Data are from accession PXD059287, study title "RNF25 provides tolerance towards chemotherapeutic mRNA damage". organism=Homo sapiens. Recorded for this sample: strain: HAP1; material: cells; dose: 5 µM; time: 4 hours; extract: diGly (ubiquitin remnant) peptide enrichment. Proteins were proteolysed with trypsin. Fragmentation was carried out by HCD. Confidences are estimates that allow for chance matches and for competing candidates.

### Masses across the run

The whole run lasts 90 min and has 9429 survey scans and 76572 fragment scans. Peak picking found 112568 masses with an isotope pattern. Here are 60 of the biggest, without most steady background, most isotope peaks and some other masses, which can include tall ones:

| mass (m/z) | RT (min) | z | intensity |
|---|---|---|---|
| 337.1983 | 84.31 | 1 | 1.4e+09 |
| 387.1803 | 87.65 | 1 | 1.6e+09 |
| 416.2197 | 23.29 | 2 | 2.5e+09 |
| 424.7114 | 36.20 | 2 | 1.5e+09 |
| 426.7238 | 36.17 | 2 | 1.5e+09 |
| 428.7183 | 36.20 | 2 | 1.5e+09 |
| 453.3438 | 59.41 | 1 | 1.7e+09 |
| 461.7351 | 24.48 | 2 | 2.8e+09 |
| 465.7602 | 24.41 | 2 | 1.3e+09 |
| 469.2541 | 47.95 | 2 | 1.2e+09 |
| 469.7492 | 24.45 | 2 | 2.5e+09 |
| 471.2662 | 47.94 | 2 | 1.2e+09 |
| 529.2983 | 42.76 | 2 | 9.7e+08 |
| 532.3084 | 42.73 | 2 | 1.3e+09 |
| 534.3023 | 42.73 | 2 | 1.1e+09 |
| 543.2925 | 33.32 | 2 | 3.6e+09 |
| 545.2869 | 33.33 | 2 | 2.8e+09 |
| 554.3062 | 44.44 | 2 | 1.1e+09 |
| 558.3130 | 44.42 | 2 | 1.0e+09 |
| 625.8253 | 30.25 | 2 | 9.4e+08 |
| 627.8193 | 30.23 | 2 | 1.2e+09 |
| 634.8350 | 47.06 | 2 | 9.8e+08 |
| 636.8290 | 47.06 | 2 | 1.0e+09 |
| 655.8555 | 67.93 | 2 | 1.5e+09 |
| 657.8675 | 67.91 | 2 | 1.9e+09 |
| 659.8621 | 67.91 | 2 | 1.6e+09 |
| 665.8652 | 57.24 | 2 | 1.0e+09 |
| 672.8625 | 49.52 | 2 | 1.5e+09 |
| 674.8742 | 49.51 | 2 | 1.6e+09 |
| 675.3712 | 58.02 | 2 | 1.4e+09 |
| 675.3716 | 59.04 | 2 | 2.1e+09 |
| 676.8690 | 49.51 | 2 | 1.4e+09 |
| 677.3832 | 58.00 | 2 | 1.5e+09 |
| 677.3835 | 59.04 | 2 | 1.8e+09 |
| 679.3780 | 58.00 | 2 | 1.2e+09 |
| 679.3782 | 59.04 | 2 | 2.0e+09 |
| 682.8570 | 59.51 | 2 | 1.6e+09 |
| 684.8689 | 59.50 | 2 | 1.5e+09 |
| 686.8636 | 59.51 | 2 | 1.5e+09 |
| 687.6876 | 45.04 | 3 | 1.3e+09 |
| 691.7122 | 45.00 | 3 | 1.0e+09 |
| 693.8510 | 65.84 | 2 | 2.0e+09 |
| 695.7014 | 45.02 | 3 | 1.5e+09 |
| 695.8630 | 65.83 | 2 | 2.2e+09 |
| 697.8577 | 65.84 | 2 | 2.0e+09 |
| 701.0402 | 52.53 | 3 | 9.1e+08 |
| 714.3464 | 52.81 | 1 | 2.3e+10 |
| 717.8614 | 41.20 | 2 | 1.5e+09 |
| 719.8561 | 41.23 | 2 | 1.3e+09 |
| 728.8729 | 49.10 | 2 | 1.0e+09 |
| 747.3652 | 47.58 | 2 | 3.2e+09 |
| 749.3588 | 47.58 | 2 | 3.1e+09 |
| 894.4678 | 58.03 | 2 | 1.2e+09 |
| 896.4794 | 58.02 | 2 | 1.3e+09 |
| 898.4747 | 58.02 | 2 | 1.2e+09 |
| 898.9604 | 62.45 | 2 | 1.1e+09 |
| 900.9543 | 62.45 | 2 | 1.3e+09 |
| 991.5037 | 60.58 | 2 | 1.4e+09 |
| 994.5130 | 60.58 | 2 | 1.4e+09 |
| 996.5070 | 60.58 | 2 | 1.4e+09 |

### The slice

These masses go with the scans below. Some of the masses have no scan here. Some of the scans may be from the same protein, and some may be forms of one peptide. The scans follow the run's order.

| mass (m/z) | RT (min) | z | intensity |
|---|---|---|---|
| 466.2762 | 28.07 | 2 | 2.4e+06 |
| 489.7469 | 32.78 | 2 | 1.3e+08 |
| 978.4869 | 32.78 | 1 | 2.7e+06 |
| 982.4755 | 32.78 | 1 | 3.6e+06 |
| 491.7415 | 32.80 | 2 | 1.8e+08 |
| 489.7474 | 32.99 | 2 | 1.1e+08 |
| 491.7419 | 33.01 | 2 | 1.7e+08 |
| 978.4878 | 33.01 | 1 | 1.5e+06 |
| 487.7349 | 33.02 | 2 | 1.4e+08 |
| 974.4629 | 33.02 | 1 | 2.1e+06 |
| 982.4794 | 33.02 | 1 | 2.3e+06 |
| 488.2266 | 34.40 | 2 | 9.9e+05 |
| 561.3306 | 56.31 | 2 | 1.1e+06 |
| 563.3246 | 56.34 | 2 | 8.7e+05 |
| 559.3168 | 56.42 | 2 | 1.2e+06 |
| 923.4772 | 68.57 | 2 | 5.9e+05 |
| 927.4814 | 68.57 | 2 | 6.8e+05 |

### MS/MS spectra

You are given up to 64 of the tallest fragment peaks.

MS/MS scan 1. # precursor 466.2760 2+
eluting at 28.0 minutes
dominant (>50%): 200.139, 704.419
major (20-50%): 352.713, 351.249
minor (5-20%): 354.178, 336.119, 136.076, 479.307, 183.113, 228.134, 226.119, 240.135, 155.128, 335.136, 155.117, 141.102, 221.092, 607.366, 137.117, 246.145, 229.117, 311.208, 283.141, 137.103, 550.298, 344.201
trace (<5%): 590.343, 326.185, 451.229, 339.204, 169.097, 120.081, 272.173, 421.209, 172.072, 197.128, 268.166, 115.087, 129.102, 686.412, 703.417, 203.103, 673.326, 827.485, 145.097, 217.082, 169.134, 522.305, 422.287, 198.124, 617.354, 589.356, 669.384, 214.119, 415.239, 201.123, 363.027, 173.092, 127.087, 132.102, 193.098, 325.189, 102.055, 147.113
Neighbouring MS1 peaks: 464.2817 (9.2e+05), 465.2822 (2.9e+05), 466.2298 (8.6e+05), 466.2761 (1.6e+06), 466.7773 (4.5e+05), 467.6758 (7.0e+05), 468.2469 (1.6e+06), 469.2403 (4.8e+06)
Candidate peptides:
* NIPQGAPVK(+8) [99%]
Protein: NAD(P) transhydrogenase, mitochondrial (NNT, Q13423)
Fragment matches:
m/z 137.117: y1-H2O
m/z 141.102: int. AP-CO
m/z 155.128: y1
m/z 169.097: int. AP
m/z 169.134: int. PV-CO
m/z 197.128: int. PV
m/z 198.124: int. PQ-CO
m/z 200.139: a2
m/z 226.119: int. PQ
m/z 228.134: b2
m/z 268.166: int. APV
m/z 283.141: int. PQG
m/z 325.189: b3
m/z 339.204: int. IPQ
m/z 344.201: y7-NH3++
m/z 351.249: y3
m/z 352.713: y7++
m/z 354.178: int. PQGA
m/z 422.287: y4
m/z 451.229: int. PQGAP
m/z 479.307: y5
m/z 550.298: int. PQGAPV
m/z 590.343: y6-NH3
m/z 607.366: y6
m/z 704.419: y7

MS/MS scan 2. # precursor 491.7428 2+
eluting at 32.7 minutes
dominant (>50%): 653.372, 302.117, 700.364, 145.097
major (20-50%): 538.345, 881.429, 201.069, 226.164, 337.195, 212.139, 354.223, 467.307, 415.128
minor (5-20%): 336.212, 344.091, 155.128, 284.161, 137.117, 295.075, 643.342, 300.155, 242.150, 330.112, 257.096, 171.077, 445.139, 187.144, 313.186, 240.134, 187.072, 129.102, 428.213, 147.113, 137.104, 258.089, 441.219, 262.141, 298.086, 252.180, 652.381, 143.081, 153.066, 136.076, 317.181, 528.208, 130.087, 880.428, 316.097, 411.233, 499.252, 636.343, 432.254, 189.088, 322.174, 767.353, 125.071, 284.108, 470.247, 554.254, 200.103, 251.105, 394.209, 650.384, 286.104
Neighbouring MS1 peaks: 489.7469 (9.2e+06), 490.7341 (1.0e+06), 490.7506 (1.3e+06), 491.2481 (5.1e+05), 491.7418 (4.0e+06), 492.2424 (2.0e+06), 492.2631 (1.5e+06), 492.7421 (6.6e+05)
Candidate peptides:
* TC[+125.0477]DALQAK[+8.0142] [90%]
Protein: NAD(P) transhydrogenase, mitochondrial (NNT, Q13423)
Fragment matches:
m/z 137.117: y1-H2O
m/z 155.128: y1
m/z 187.072: int. DA
m/z 200.103: int. QA
m/z 226.164: y2
m/z 242.150: int. LQ
m/z 300.155: int. DAL
m/z 302.117: a2
m/z 313.186: int. ALQ
m/z 316.097: int. C[+125.0477]D-CO
m/z 330.112: b2
m/z 336.212: y3-H2O
m/z 337.195: y3-NH3
m/z 344.091: int. C[+125.0477]D
m/z 354.223: y3
m/z 415.128: int. C[+125.0477]DA
m/z 428.213: int. DALQ
m/z 441.219: y7++
m/z 445.139: b3
m/z 467.307: y4
m/z 538.345: y5
m/z 636.343: y6-NH3
m/z 653.372: y6
m/z 881.429: y7

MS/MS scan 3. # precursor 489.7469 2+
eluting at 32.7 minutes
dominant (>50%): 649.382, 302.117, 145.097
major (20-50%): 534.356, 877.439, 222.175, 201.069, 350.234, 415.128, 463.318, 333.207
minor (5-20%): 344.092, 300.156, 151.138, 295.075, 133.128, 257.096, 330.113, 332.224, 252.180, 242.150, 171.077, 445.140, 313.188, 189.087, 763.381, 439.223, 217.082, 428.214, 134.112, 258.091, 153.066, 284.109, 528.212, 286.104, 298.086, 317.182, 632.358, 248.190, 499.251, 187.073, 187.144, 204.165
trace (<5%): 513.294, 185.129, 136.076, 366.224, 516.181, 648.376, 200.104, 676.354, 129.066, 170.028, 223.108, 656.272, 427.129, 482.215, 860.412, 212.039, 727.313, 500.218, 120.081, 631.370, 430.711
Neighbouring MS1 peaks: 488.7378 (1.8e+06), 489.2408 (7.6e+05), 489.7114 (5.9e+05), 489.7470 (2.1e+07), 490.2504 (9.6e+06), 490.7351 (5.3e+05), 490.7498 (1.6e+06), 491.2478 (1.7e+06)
Relative to scan 2, the neutral mass is about 3.99 Da lighter. The peaks in common include that scan's b2 and b3. Shifted by that mass: scan 2's y1 to 151.138, y2 to 222.175, y3 to 350.234, y4 to 463.318, y5 to 534.356.
Candidate peptides:
* TC[+125.0477]DALQAK[+4.0251] [90%]
Protein: NAD(P) transhydrogenase, mitochondrial (NNT, Q13423)
Fragment matches:
m/z 133.128: y1-H2O
m/z 134.112: y1-NH3
m/z 151.138: y1
m/z 185.129: int. AL
m/z 187.073: int. DA
m/z 200.104: int. QA
m/z 204.165: y2-H2O
m/z 222.175: y2
m/z 242.150: int. LQ
m/z 300.156: int. DAL
m/z 302.117: a2
m/z 313.188: int. ALQ
m/z 330.113: b2
m/z 332.224: y3-H2O
m/z 333.207: y3-NH3
m/z 344.092: int. C[+125.0477]D
m/z 350.234: y3
m/z 415.128: int. C[+125.0477]DA
m/z 427.129: b3-H2O
m/z 428.214: int. DALQ
m/z 430.711: y7-NH3++
m/z 439.223: y7++
m/z 445.140: b3
m/z 463.318: y4
m/z 516.181: b4
m/z 528.212: int. C[+125.0477]DAL
m/z 534.356: y5
m/z 631.370: y6-H2O
m/z 632.358: y6-NH3
m/z 649.382: y6
m/z 860.412: y7-NH3
m/z 877.439: y7

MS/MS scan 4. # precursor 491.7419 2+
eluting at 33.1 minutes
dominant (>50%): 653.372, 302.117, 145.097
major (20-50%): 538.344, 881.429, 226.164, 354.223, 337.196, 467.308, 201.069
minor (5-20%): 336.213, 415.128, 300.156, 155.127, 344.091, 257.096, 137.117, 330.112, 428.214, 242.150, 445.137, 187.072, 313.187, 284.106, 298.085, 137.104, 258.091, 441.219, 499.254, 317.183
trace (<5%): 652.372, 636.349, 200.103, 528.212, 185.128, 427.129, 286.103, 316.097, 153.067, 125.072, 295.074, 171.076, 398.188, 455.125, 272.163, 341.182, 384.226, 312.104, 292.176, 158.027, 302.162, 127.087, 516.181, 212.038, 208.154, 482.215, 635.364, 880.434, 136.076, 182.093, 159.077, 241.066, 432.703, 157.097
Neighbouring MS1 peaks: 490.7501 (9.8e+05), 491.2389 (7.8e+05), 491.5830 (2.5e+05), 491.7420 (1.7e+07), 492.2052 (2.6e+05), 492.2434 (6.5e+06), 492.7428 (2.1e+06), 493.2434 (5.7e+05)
Same precursor as scan 2 and at about the same time. The peaks in common include that scan's y1, y2, y3, y4, y5, y6, y7 and y7++.
Candidate peptides:
* TC[+125.0477]DALQAK[+8.0142] [90%]
Protein: NAD(P) transhydrogenase, mitochondrial (NNT, Q13423)
Fragment matches:
m/z 137.117: y1-H2O
m/z 155.127: y1
m/z 159.077: int. DA-CO
m/z 185.128: int. AL
m/z 187.072: int. DA
m/z 200.103: int. QA
m/z 208.154: y2-H2O
m/z 226.164: y2
m/z 242.150: int. LQ
m/z 300.156: int. DAL
m/z 302.117: a2
m/z 312.104: b2-H2O
m/z 313.187: int. ALQ
m/z 316.097: int. C[+125.0477]D-CO
m/z 330.112: b2
m/z 336.213: y3-H2O
m/z 337.196: y3-NH3
m/z 344.091: int. C[+125.0477]D
m/z 354.223: y3
m/z 384.226: int. ALQA
m/z 415.128: int. C[+125.0477]DA
m/z 427.129: b3-H2O
m/z 428.214: int. DALQ
m/z 432.703: y7-NH3++
m/z 441.219: y7++
m/z 445.137: b3
m/z 467.308: y4
m/z 516.181: b4
m/z 528.212: int. C[+125.0477]DAL
m/z 538.344: y5
m/z 635.364: y6-H2O
m/z 636.349: y6-NH3
m/z 653.372: y6
m/z 881.429: y7

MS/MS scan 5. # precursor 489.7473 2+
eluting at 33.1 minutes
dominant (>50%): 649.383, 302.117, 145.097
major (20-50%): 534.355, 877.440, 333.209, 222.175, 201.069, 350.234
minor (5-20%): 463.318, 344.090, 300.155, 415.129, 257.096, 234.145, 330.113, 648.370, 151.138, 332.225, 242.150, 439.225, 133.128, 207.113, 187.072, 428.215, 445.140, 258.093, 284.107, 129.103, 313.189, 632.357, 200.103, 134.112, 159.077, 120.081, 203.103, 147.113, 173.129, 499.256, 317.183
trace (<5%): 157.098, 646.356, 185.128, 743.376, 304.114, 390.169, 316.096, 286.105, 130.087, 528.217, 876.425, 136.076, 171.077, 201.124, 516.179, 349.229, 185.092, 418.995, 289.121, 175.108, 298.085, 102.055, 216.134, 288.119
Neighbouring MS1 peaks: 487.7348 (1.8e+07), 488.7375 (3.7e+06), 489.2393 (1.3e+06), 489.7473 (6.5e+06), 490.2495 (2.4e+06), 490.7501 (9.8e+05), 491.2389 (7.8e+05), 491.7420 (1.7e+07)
The same precursor as scan 3 and at about the same time. Recurring here: that scan's y1, y2, y3, y4, y5, y6, y7 and y7++.
Candidate peptides:
* TC[+125.0477]DALQAK[+4.0251] [90%]
Protein: NAD(P) transhydrogenase, mitochondrial (NNT, Q13423)
Fragment matches:
m/z 133.128: y1-H2O
m/z 134.112: y1-NH3
m/z 151.138: y1
m/z 159.077: int. DA-CO
m/z 185.128: int. AL
m/z 187.072: int. DA
m/z 200.103: int. QA
m/z 222.175: y2
m/z 242.150: int. LQ
m/z 300.155: int. DAL
m/z 302.117: a2
m/z 313.189: int. ALQ
m/z 316.096: int. C[+125.0477]D-CO
m/z 330.113: b2
m/z 332.225: y3-H2O
m/z 333.209: y3-NH3
m/z 344.090: int. C[+125.0477]D
m/z 350.234: y3
m/z 415.129: int. C[+125.0477]DA
m/z 428.215: int. DALQ
m/z 439.225: y7++
m/z 445.140: b3
m/z 463.318: y4
m/z 516.179: b4
m/z 528.217: int. C[+125.0477]DAL
m/z 534.355: y5
m/z 632.357: y6-NH3
m/z 649.383: y6
m/z 877.440: y7

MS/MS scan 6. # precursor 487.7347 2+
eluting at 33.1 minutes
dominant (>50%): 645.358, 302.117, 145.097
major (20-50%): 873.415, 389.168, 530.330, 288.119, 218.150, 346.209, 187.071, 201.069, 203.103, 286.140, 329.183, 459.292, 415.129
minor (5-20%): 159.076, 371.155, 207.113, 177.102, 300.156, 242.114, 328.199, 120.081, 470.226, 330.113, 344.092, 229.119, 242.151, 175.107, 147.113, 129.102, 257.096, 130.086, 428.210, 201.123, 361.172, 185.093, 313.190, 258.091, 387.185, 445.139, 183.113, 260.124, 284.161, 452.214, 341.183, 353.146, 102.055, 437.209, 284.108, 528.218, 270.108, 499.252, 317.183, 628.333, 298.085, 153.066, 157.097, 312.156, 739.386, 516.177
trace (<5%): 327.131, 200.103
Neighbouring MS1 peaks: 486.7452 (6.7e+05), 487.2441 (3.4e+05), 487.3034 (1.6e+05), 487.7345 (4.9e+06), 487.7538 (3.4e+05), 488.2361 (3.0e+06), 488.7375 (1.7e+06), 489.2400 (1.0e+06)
Against scan 3, this peptide measures about 4.02 Da lighter. The peaks in common include that scan's b2, b3 and b4. Shifted by that mass: that scan's y1 to 147.113, y2 to 218.150, y3 to 346.209, y4 to 459.292, y5 to 530.330.
Candidate peptides:
* TC[+125.0477]DALQAK [90%]
Protein: NAD(P) transhydrogenase, mitochondrial (NNT, Q13423)
Fragment matches:
m/z 129.102: y1-H2O
m/z 130.086: y1-NH3
m/z 147.113: y1
m/z 201.123: y2-NH3
m/z 218.150: y2
m/z 300.156: int. DAL
m/z 302.117: a2
m/z 313.190: int. ALQ
m/z 328.199: y3-H2O
m/z 329.183: y3-NH3
m/z 330.113: b2
m/z 346.209: y3
m/z 415.129: int. C[+125.0477]DA
m/z 428.210: y7-H2O++
m/z 437.209: y7++
m/z 445.139: b3
m/z 459.292: y4
m/z 516.177: b4
m/z 530.330: y5
m/z 628.333: y6-NH3
m/z 645.358: y6
m/z 873.415: y7

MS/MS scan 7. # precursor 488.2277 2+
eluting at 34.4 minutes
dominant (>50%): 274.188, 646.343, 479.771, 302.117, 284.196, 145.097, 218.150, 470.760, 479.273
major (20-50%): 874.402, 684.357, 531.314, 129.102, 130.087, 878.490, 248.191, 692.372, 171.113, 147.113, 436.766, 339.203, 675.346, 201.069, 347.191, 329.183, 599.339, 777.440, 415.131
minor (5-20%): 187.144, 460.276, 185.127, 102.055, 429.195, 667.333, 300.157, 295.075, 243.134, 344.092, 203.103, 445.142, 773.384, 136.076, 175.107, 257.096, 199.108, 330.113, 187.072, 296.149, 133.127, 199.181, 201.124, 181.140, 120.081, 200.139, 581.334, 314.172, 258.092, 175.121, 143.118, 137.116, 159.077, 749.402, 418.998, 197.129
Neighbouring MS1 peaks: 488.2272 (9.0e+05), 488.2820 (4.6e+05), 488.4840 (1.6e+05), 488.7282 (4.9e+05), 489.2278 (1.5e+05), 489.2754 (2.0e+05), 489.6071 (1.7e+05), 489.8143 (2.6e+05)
Relative to scan 6, this peptide measures about 0.99 Da heavier. Recurring here: scan 6's b2, b3, y1 and y2. Shifted by that mass: that scan's y3 to 347.191, y4 to 460.276, y5 to 531.314, y6 to 646.343, y7 to 874.402.
Candidate peptides:
* TC[+125.0477]DALQ[+0.9840]AK [90%]
Protein: NAD(P) transhydrogenase, mitochondrial (NNT, Q13423)
Fragment matches:
m/z 129.102: y1-H2O
m/z 130.087: y1-NH3
m/z 147.113: y1
m/z 200.139: y2-H2O
m/z 201.124: y2-NH3
m/z 218.150: y2
m/z 300.157: int. DAL
m/z 302.117: a2
m/z 314.172: int. ALQ[+0.9840]
m/z 329.183: y3-H2O
m/z 330.113: b2
m/z 347.191: y3
m/z 415.131: int. C[+125.0477]DA
m/z 429.195: y7-NH3++
m/z 445.142: b3
m/z 460.276: y4
m/z 531.314: y5
m/z 646.343: y6
m/z 874.402: y7

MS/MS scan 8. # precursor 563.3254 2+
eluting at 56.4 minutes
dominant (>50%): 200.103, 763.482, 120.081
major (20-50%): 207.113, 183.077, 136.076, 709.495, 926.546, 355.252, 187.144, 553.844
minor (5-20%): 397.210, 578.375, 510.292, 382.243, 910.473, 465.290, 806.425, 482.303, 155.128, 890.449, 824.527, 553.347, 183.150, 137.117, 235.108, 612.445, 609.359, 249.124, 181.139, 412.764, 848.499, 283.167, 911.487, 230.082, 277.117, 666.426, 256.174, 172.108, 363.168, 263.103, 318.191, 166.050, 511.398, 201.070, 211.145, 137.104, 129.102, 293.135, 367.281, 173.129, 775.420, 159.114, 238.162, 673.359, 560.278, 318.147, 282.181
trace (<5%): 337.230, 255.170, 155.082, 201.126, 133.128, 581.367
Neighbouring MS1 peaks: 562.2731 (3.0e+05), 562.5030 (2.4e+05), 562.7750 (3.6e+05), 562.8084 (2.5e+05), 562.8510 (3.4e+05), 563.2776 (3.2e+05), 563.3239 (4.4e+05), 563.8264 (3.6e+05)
Candidate peptides:
* AQYPIADLVK(+8) [99%]
Protein: NAD(P) transhydrogenase, mitochondrial (NNT, Q13423)
Fragment matches:
m/z 136.076: imm Y
m/z 137.117: y1-H2O
m/z 155.128: y1
m/z 172.108: a2
m/z 183.077: b2-NH3
m/z 200.103: b2
m/z 282.181: int. PIA
m/z 363.168: b3
m/z 367.281: y3
m/z 382.243: y7++
m/z 397.210: int. PIAD
m/z 482.303: y4
m/z 510.292: int. PIADL
m/z 553.347: y5
m/z 609.359: int. PIADLV
m/z 666.426: y6
m/z 763.482: y7
m/z 926.546: y8

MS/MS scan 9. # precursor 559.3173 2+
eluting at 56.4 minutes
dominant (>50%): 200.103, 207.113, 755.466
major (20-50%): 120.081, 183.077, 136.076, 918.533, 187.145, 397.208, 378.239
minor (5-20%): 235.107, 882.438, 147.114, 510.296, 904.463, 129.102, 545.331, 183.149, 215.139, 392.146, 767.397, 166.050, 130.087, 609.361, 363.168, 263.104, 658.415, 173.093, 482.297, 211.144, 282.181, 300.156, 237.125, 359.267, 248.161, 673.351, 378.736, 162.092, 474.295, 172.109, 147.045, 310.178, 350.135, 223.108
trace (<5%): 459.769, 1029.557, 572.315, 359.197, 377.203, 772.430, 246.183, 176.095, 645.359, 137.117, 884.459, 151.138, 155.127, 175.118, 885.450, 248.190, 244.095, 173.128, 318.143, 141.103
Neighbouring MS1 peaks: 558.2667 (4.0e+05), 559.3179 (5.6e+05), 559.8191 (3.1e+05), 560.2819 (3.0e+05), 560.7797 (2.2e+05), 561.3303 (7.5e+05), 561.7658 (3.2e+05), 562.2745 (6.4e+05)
Relative to scan 8, this peptide measures about 8.02 Da lighter. The peaks in common include scan 8's b2 and b3. Moved by the same mass: that scan's y1 to 147.114, y3 to 359.267, y4 to 474.295, y5 to 545.331, y6 to 658.415.
Candidate peptides:
* AQYPIADLVK [99%]
Protein: NAD(P) transhydrogenase, mitochondrial (NNT, Q13423)
Fragment matches:
m/z 129.102: y1-H2O
m/z 130.087: y1-NH3
m/z 136.076: imm Y
m/z 147.114: y1
m/z 172.109: a2
m/z 183.077: b2-NH3
m/z 183.149: int. PI-CO
m/z 200.103: b2
m/z 211.144: int. PI
m/z 246.183: y2
m/z 282.181: int. PIA
m/z 300.156: int. IAD
m/z 359.267: y3
m/z 363.168: b3
m/z 378.239: y7++
m/z 397.208: int. PIAD
m/z 459.769: y8++
m/z 474.295: y4
m/z 510.296: int. PIADL
m/z 545.331: y5
m/z 609.361: int. PIADLV
m/z 658.415: y6
m/z 755.466: y7
m/z 918.533: y8
m/z 1029.557: y9-NH3

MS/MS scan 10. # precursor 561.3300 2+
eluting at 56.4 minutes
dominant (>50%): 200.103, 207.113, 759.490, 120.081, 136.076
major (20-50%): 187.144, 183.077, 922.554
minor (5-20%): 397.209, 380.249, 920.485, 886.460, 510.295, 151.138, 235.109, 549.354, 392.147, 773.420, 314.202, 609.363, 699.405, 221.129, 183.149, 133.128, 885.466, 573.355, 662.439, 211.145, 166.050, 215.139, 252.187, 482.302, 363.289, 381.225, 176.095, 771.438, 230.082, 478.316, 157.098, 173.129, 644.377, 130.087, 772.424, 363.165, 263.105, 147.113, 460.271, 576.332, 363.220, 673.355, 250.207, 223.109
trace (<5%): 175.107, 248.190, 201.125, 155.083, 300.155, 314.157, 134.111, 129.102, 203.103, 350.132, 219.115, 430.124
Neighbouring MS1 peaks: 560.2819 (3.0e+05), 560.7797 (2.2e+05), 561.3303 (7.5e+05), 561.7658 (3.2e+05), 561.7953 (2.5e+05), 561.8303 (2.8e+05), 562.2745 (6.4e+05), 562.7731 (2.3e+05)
Against scan 9, this peptide measures about 4.03 Da heavier. The peaks in common include scan 9's b2 and b3. Moved by the same mass: scan 9's y1 to 151.138, y2 to 250.207, y3 to 363.289, y4 to 478.316, y5 to 549.354.
Candidate peptides:
* AQYPIADLVK(+4) [99%]
Protein: NAD(P) transhydrogenase, mitochondrial (NNT, Q13423)
Fragment matches:
m/z 133.128: y1-H2O
m/z 134.111: y1-NH3
m/z 136.076: imm Y
m/z 151.138: y1
m/z 183.077: b2-NH3
m/z 183.149: int. PI-CO
m/z 200.103: b2
m/z 211.145: int. PI
m/z 250.207: y2
m/z 300.155: int. IAD
m/z 363.165: b3
m/z 363.289: y3
m/z 380.249: y7++
m/z 397.209: int. PIAD
m/z 478.316: y4
m/z 510.295: int. PIADL
m/z 549.354: y5
m/z 609.363: int. PIADLV
m/z 662.439: y6
m/z 759.490: y7
m/z 922.554: y8

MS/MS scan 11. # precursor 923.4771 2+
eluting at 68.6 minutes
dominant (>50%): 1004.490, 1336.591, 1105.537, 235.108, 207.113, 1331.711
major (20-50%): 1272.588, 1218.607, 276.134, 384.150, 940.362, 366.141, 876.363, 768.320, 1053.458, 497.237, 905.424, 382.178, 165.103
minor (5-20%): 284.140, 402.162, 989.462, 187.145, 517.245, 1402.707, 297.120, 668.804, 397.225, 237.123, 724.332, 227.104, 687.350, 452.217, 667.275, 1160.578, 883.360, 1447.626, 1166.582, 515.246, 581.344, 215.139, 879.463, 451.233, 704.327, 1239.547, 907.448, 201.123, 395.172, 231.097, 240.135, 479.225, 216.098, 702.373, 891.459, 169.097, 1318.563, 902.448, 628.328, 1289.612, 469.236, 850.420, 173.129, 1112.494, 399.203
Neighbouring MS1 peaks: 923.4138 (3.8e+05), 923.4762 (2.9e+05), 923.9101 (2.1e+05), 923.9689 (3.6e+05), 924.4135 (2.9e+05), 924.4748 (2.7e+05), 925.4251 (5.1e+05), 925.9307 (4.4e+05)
Candidate peptides:
* EANSIIITPGYGLC[+125.0477]AAK [90%]
Protein: NAD(P) transhydrogenase, mitochondrial (NNT, Q13423)
Fragment matches:
m/z 201.123: y2-NH3
m/z 297.120: b3-H2O
m/z 384.150: b4-H2O
m/z 402.162: b4
m/z 497.237: b5-H2O
m/z 515.246: b5
m/z 517.245: y4
m/z 628.328: b6
m/z 687.350: y6
m/z 850.420: y7
m/z 1004.490: y9
m/z 1105.537: y10
m/z 1218.607: y11
m/z 1331.711: y12

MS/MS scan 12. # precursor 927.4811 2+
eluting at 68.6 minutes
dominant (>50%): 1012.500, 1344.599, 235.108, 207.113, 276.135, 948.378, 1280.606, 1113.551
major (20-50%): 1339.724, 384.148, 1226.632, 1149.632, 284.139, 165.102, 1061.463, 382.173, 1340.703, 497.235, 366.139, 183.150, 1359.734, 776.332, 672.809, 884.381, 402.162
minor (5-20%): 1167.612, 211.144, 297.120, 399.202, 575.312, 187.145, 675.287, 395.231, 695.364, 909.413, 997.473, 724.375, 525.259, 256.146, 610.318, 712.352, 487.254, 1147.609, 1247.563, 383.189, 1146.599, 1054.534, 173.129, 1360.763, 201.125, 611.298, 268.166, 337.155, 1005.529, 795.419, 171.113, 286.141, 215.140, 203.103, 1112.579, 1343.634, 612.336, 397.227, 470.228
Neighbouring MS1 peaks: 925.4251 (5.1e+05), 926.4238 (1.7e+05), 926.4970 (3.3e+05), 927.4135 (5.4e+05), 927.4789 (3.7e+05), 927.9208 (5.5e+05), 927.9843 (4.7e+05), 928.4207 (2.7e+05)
Compared with scan 11, the neutral mass is about 8.01 Da heavier. The peaks in common include scan 11's b4. Moved by the same mass: that scan's y4 to 525.259, y6 to 695.364, y9 to 1012.500, y10 to 1113.551, y11 to 1226.632.
Candidate peptides:
* EANSIIITPGYGLC[+125.0477]AAK[+8.0142] [90%]
Protein: NAD(P) transhydrogenase, mitochondrial (NNT, Q13423)
Fragment matches:
m/z 297.120: b3-H2O
m/z 384.148: b4-H2O
m/z 402.162: b4
m/z 497.235: b5-H2O
m/z 525.259: y4
m/z 610.318: b6-H2O
m/z 611.298: b6-NH3
m/z 695.364: y6
m/z 1012.500: y9
m/z 1113.551: y10
m/z 1226.632: y11
m/z 1339.724: y12

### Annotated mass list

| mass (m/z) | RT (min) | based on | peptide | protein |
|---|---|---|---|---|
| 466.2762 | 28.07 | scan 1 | NIPQGAPVK(+8) | NNT |
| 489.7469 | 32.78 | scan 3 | TC[+125.0477]DALQAK[+4.0251] | NNT |
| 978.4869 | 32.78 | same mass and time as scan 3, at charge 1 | TC[+125.0477]DALQAK[+4.0251] | NNT |
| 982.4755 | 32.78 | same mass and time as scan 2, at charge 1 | TC[+125.0477]DALQAK[+8.0142] | NNT |
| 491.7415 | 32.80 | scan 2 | TC[+125.0477]DALQAK[+8.0142] | NNT |
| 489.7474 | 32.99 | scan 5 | TC[+125.0477]DALQAK[+4.0251] | NNT |
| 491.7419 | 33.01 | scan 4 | TC[+125.0477]DALQAK[+8.0142] | NNT |
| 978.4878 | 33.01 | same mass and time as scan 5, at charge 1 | TC[+125.0477]DALQAK[+4.0251] | NNT |
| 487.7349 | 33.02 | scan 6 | TC[+125.0477]DALQAK | NNT |
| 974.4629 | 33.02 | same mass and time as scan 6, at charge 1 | TC[+125.0477]DALQAK | NNT |
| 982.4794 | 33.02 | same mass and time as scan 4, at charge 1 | TC[+125.0477]DALQAK[+8.0142] | NNT |
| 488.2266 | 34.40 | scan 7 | TC[+125.0477]DALQ[+0.9840]AK | NNT |
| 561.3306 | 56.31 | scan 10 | AQYPIADLVK(+4) | NNT |
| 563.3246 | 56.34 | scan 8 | AQYPIADLVK(+8) | NNT |
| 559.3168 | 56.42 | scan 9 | AQYPIADLVK | NNT |
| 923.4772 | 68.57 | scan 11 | EANSIIITPGYGLC[+125.0477]AAK | NNT |
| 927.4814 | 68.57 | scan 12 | EANSIIITPGYGLC[+125.0477]AAK[+8.0142] | NNT |

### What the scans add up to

- Scans 1, 2, 3, 4, 5, 6, 7, 8, 9, 10, 11 and 12: 4 peptides of NAD(P) transhydrogenase, mitochondrial (NNT, Q13423). These scans cover residues 443-451, 923-949 and 1072-1079 of its 1086 residues.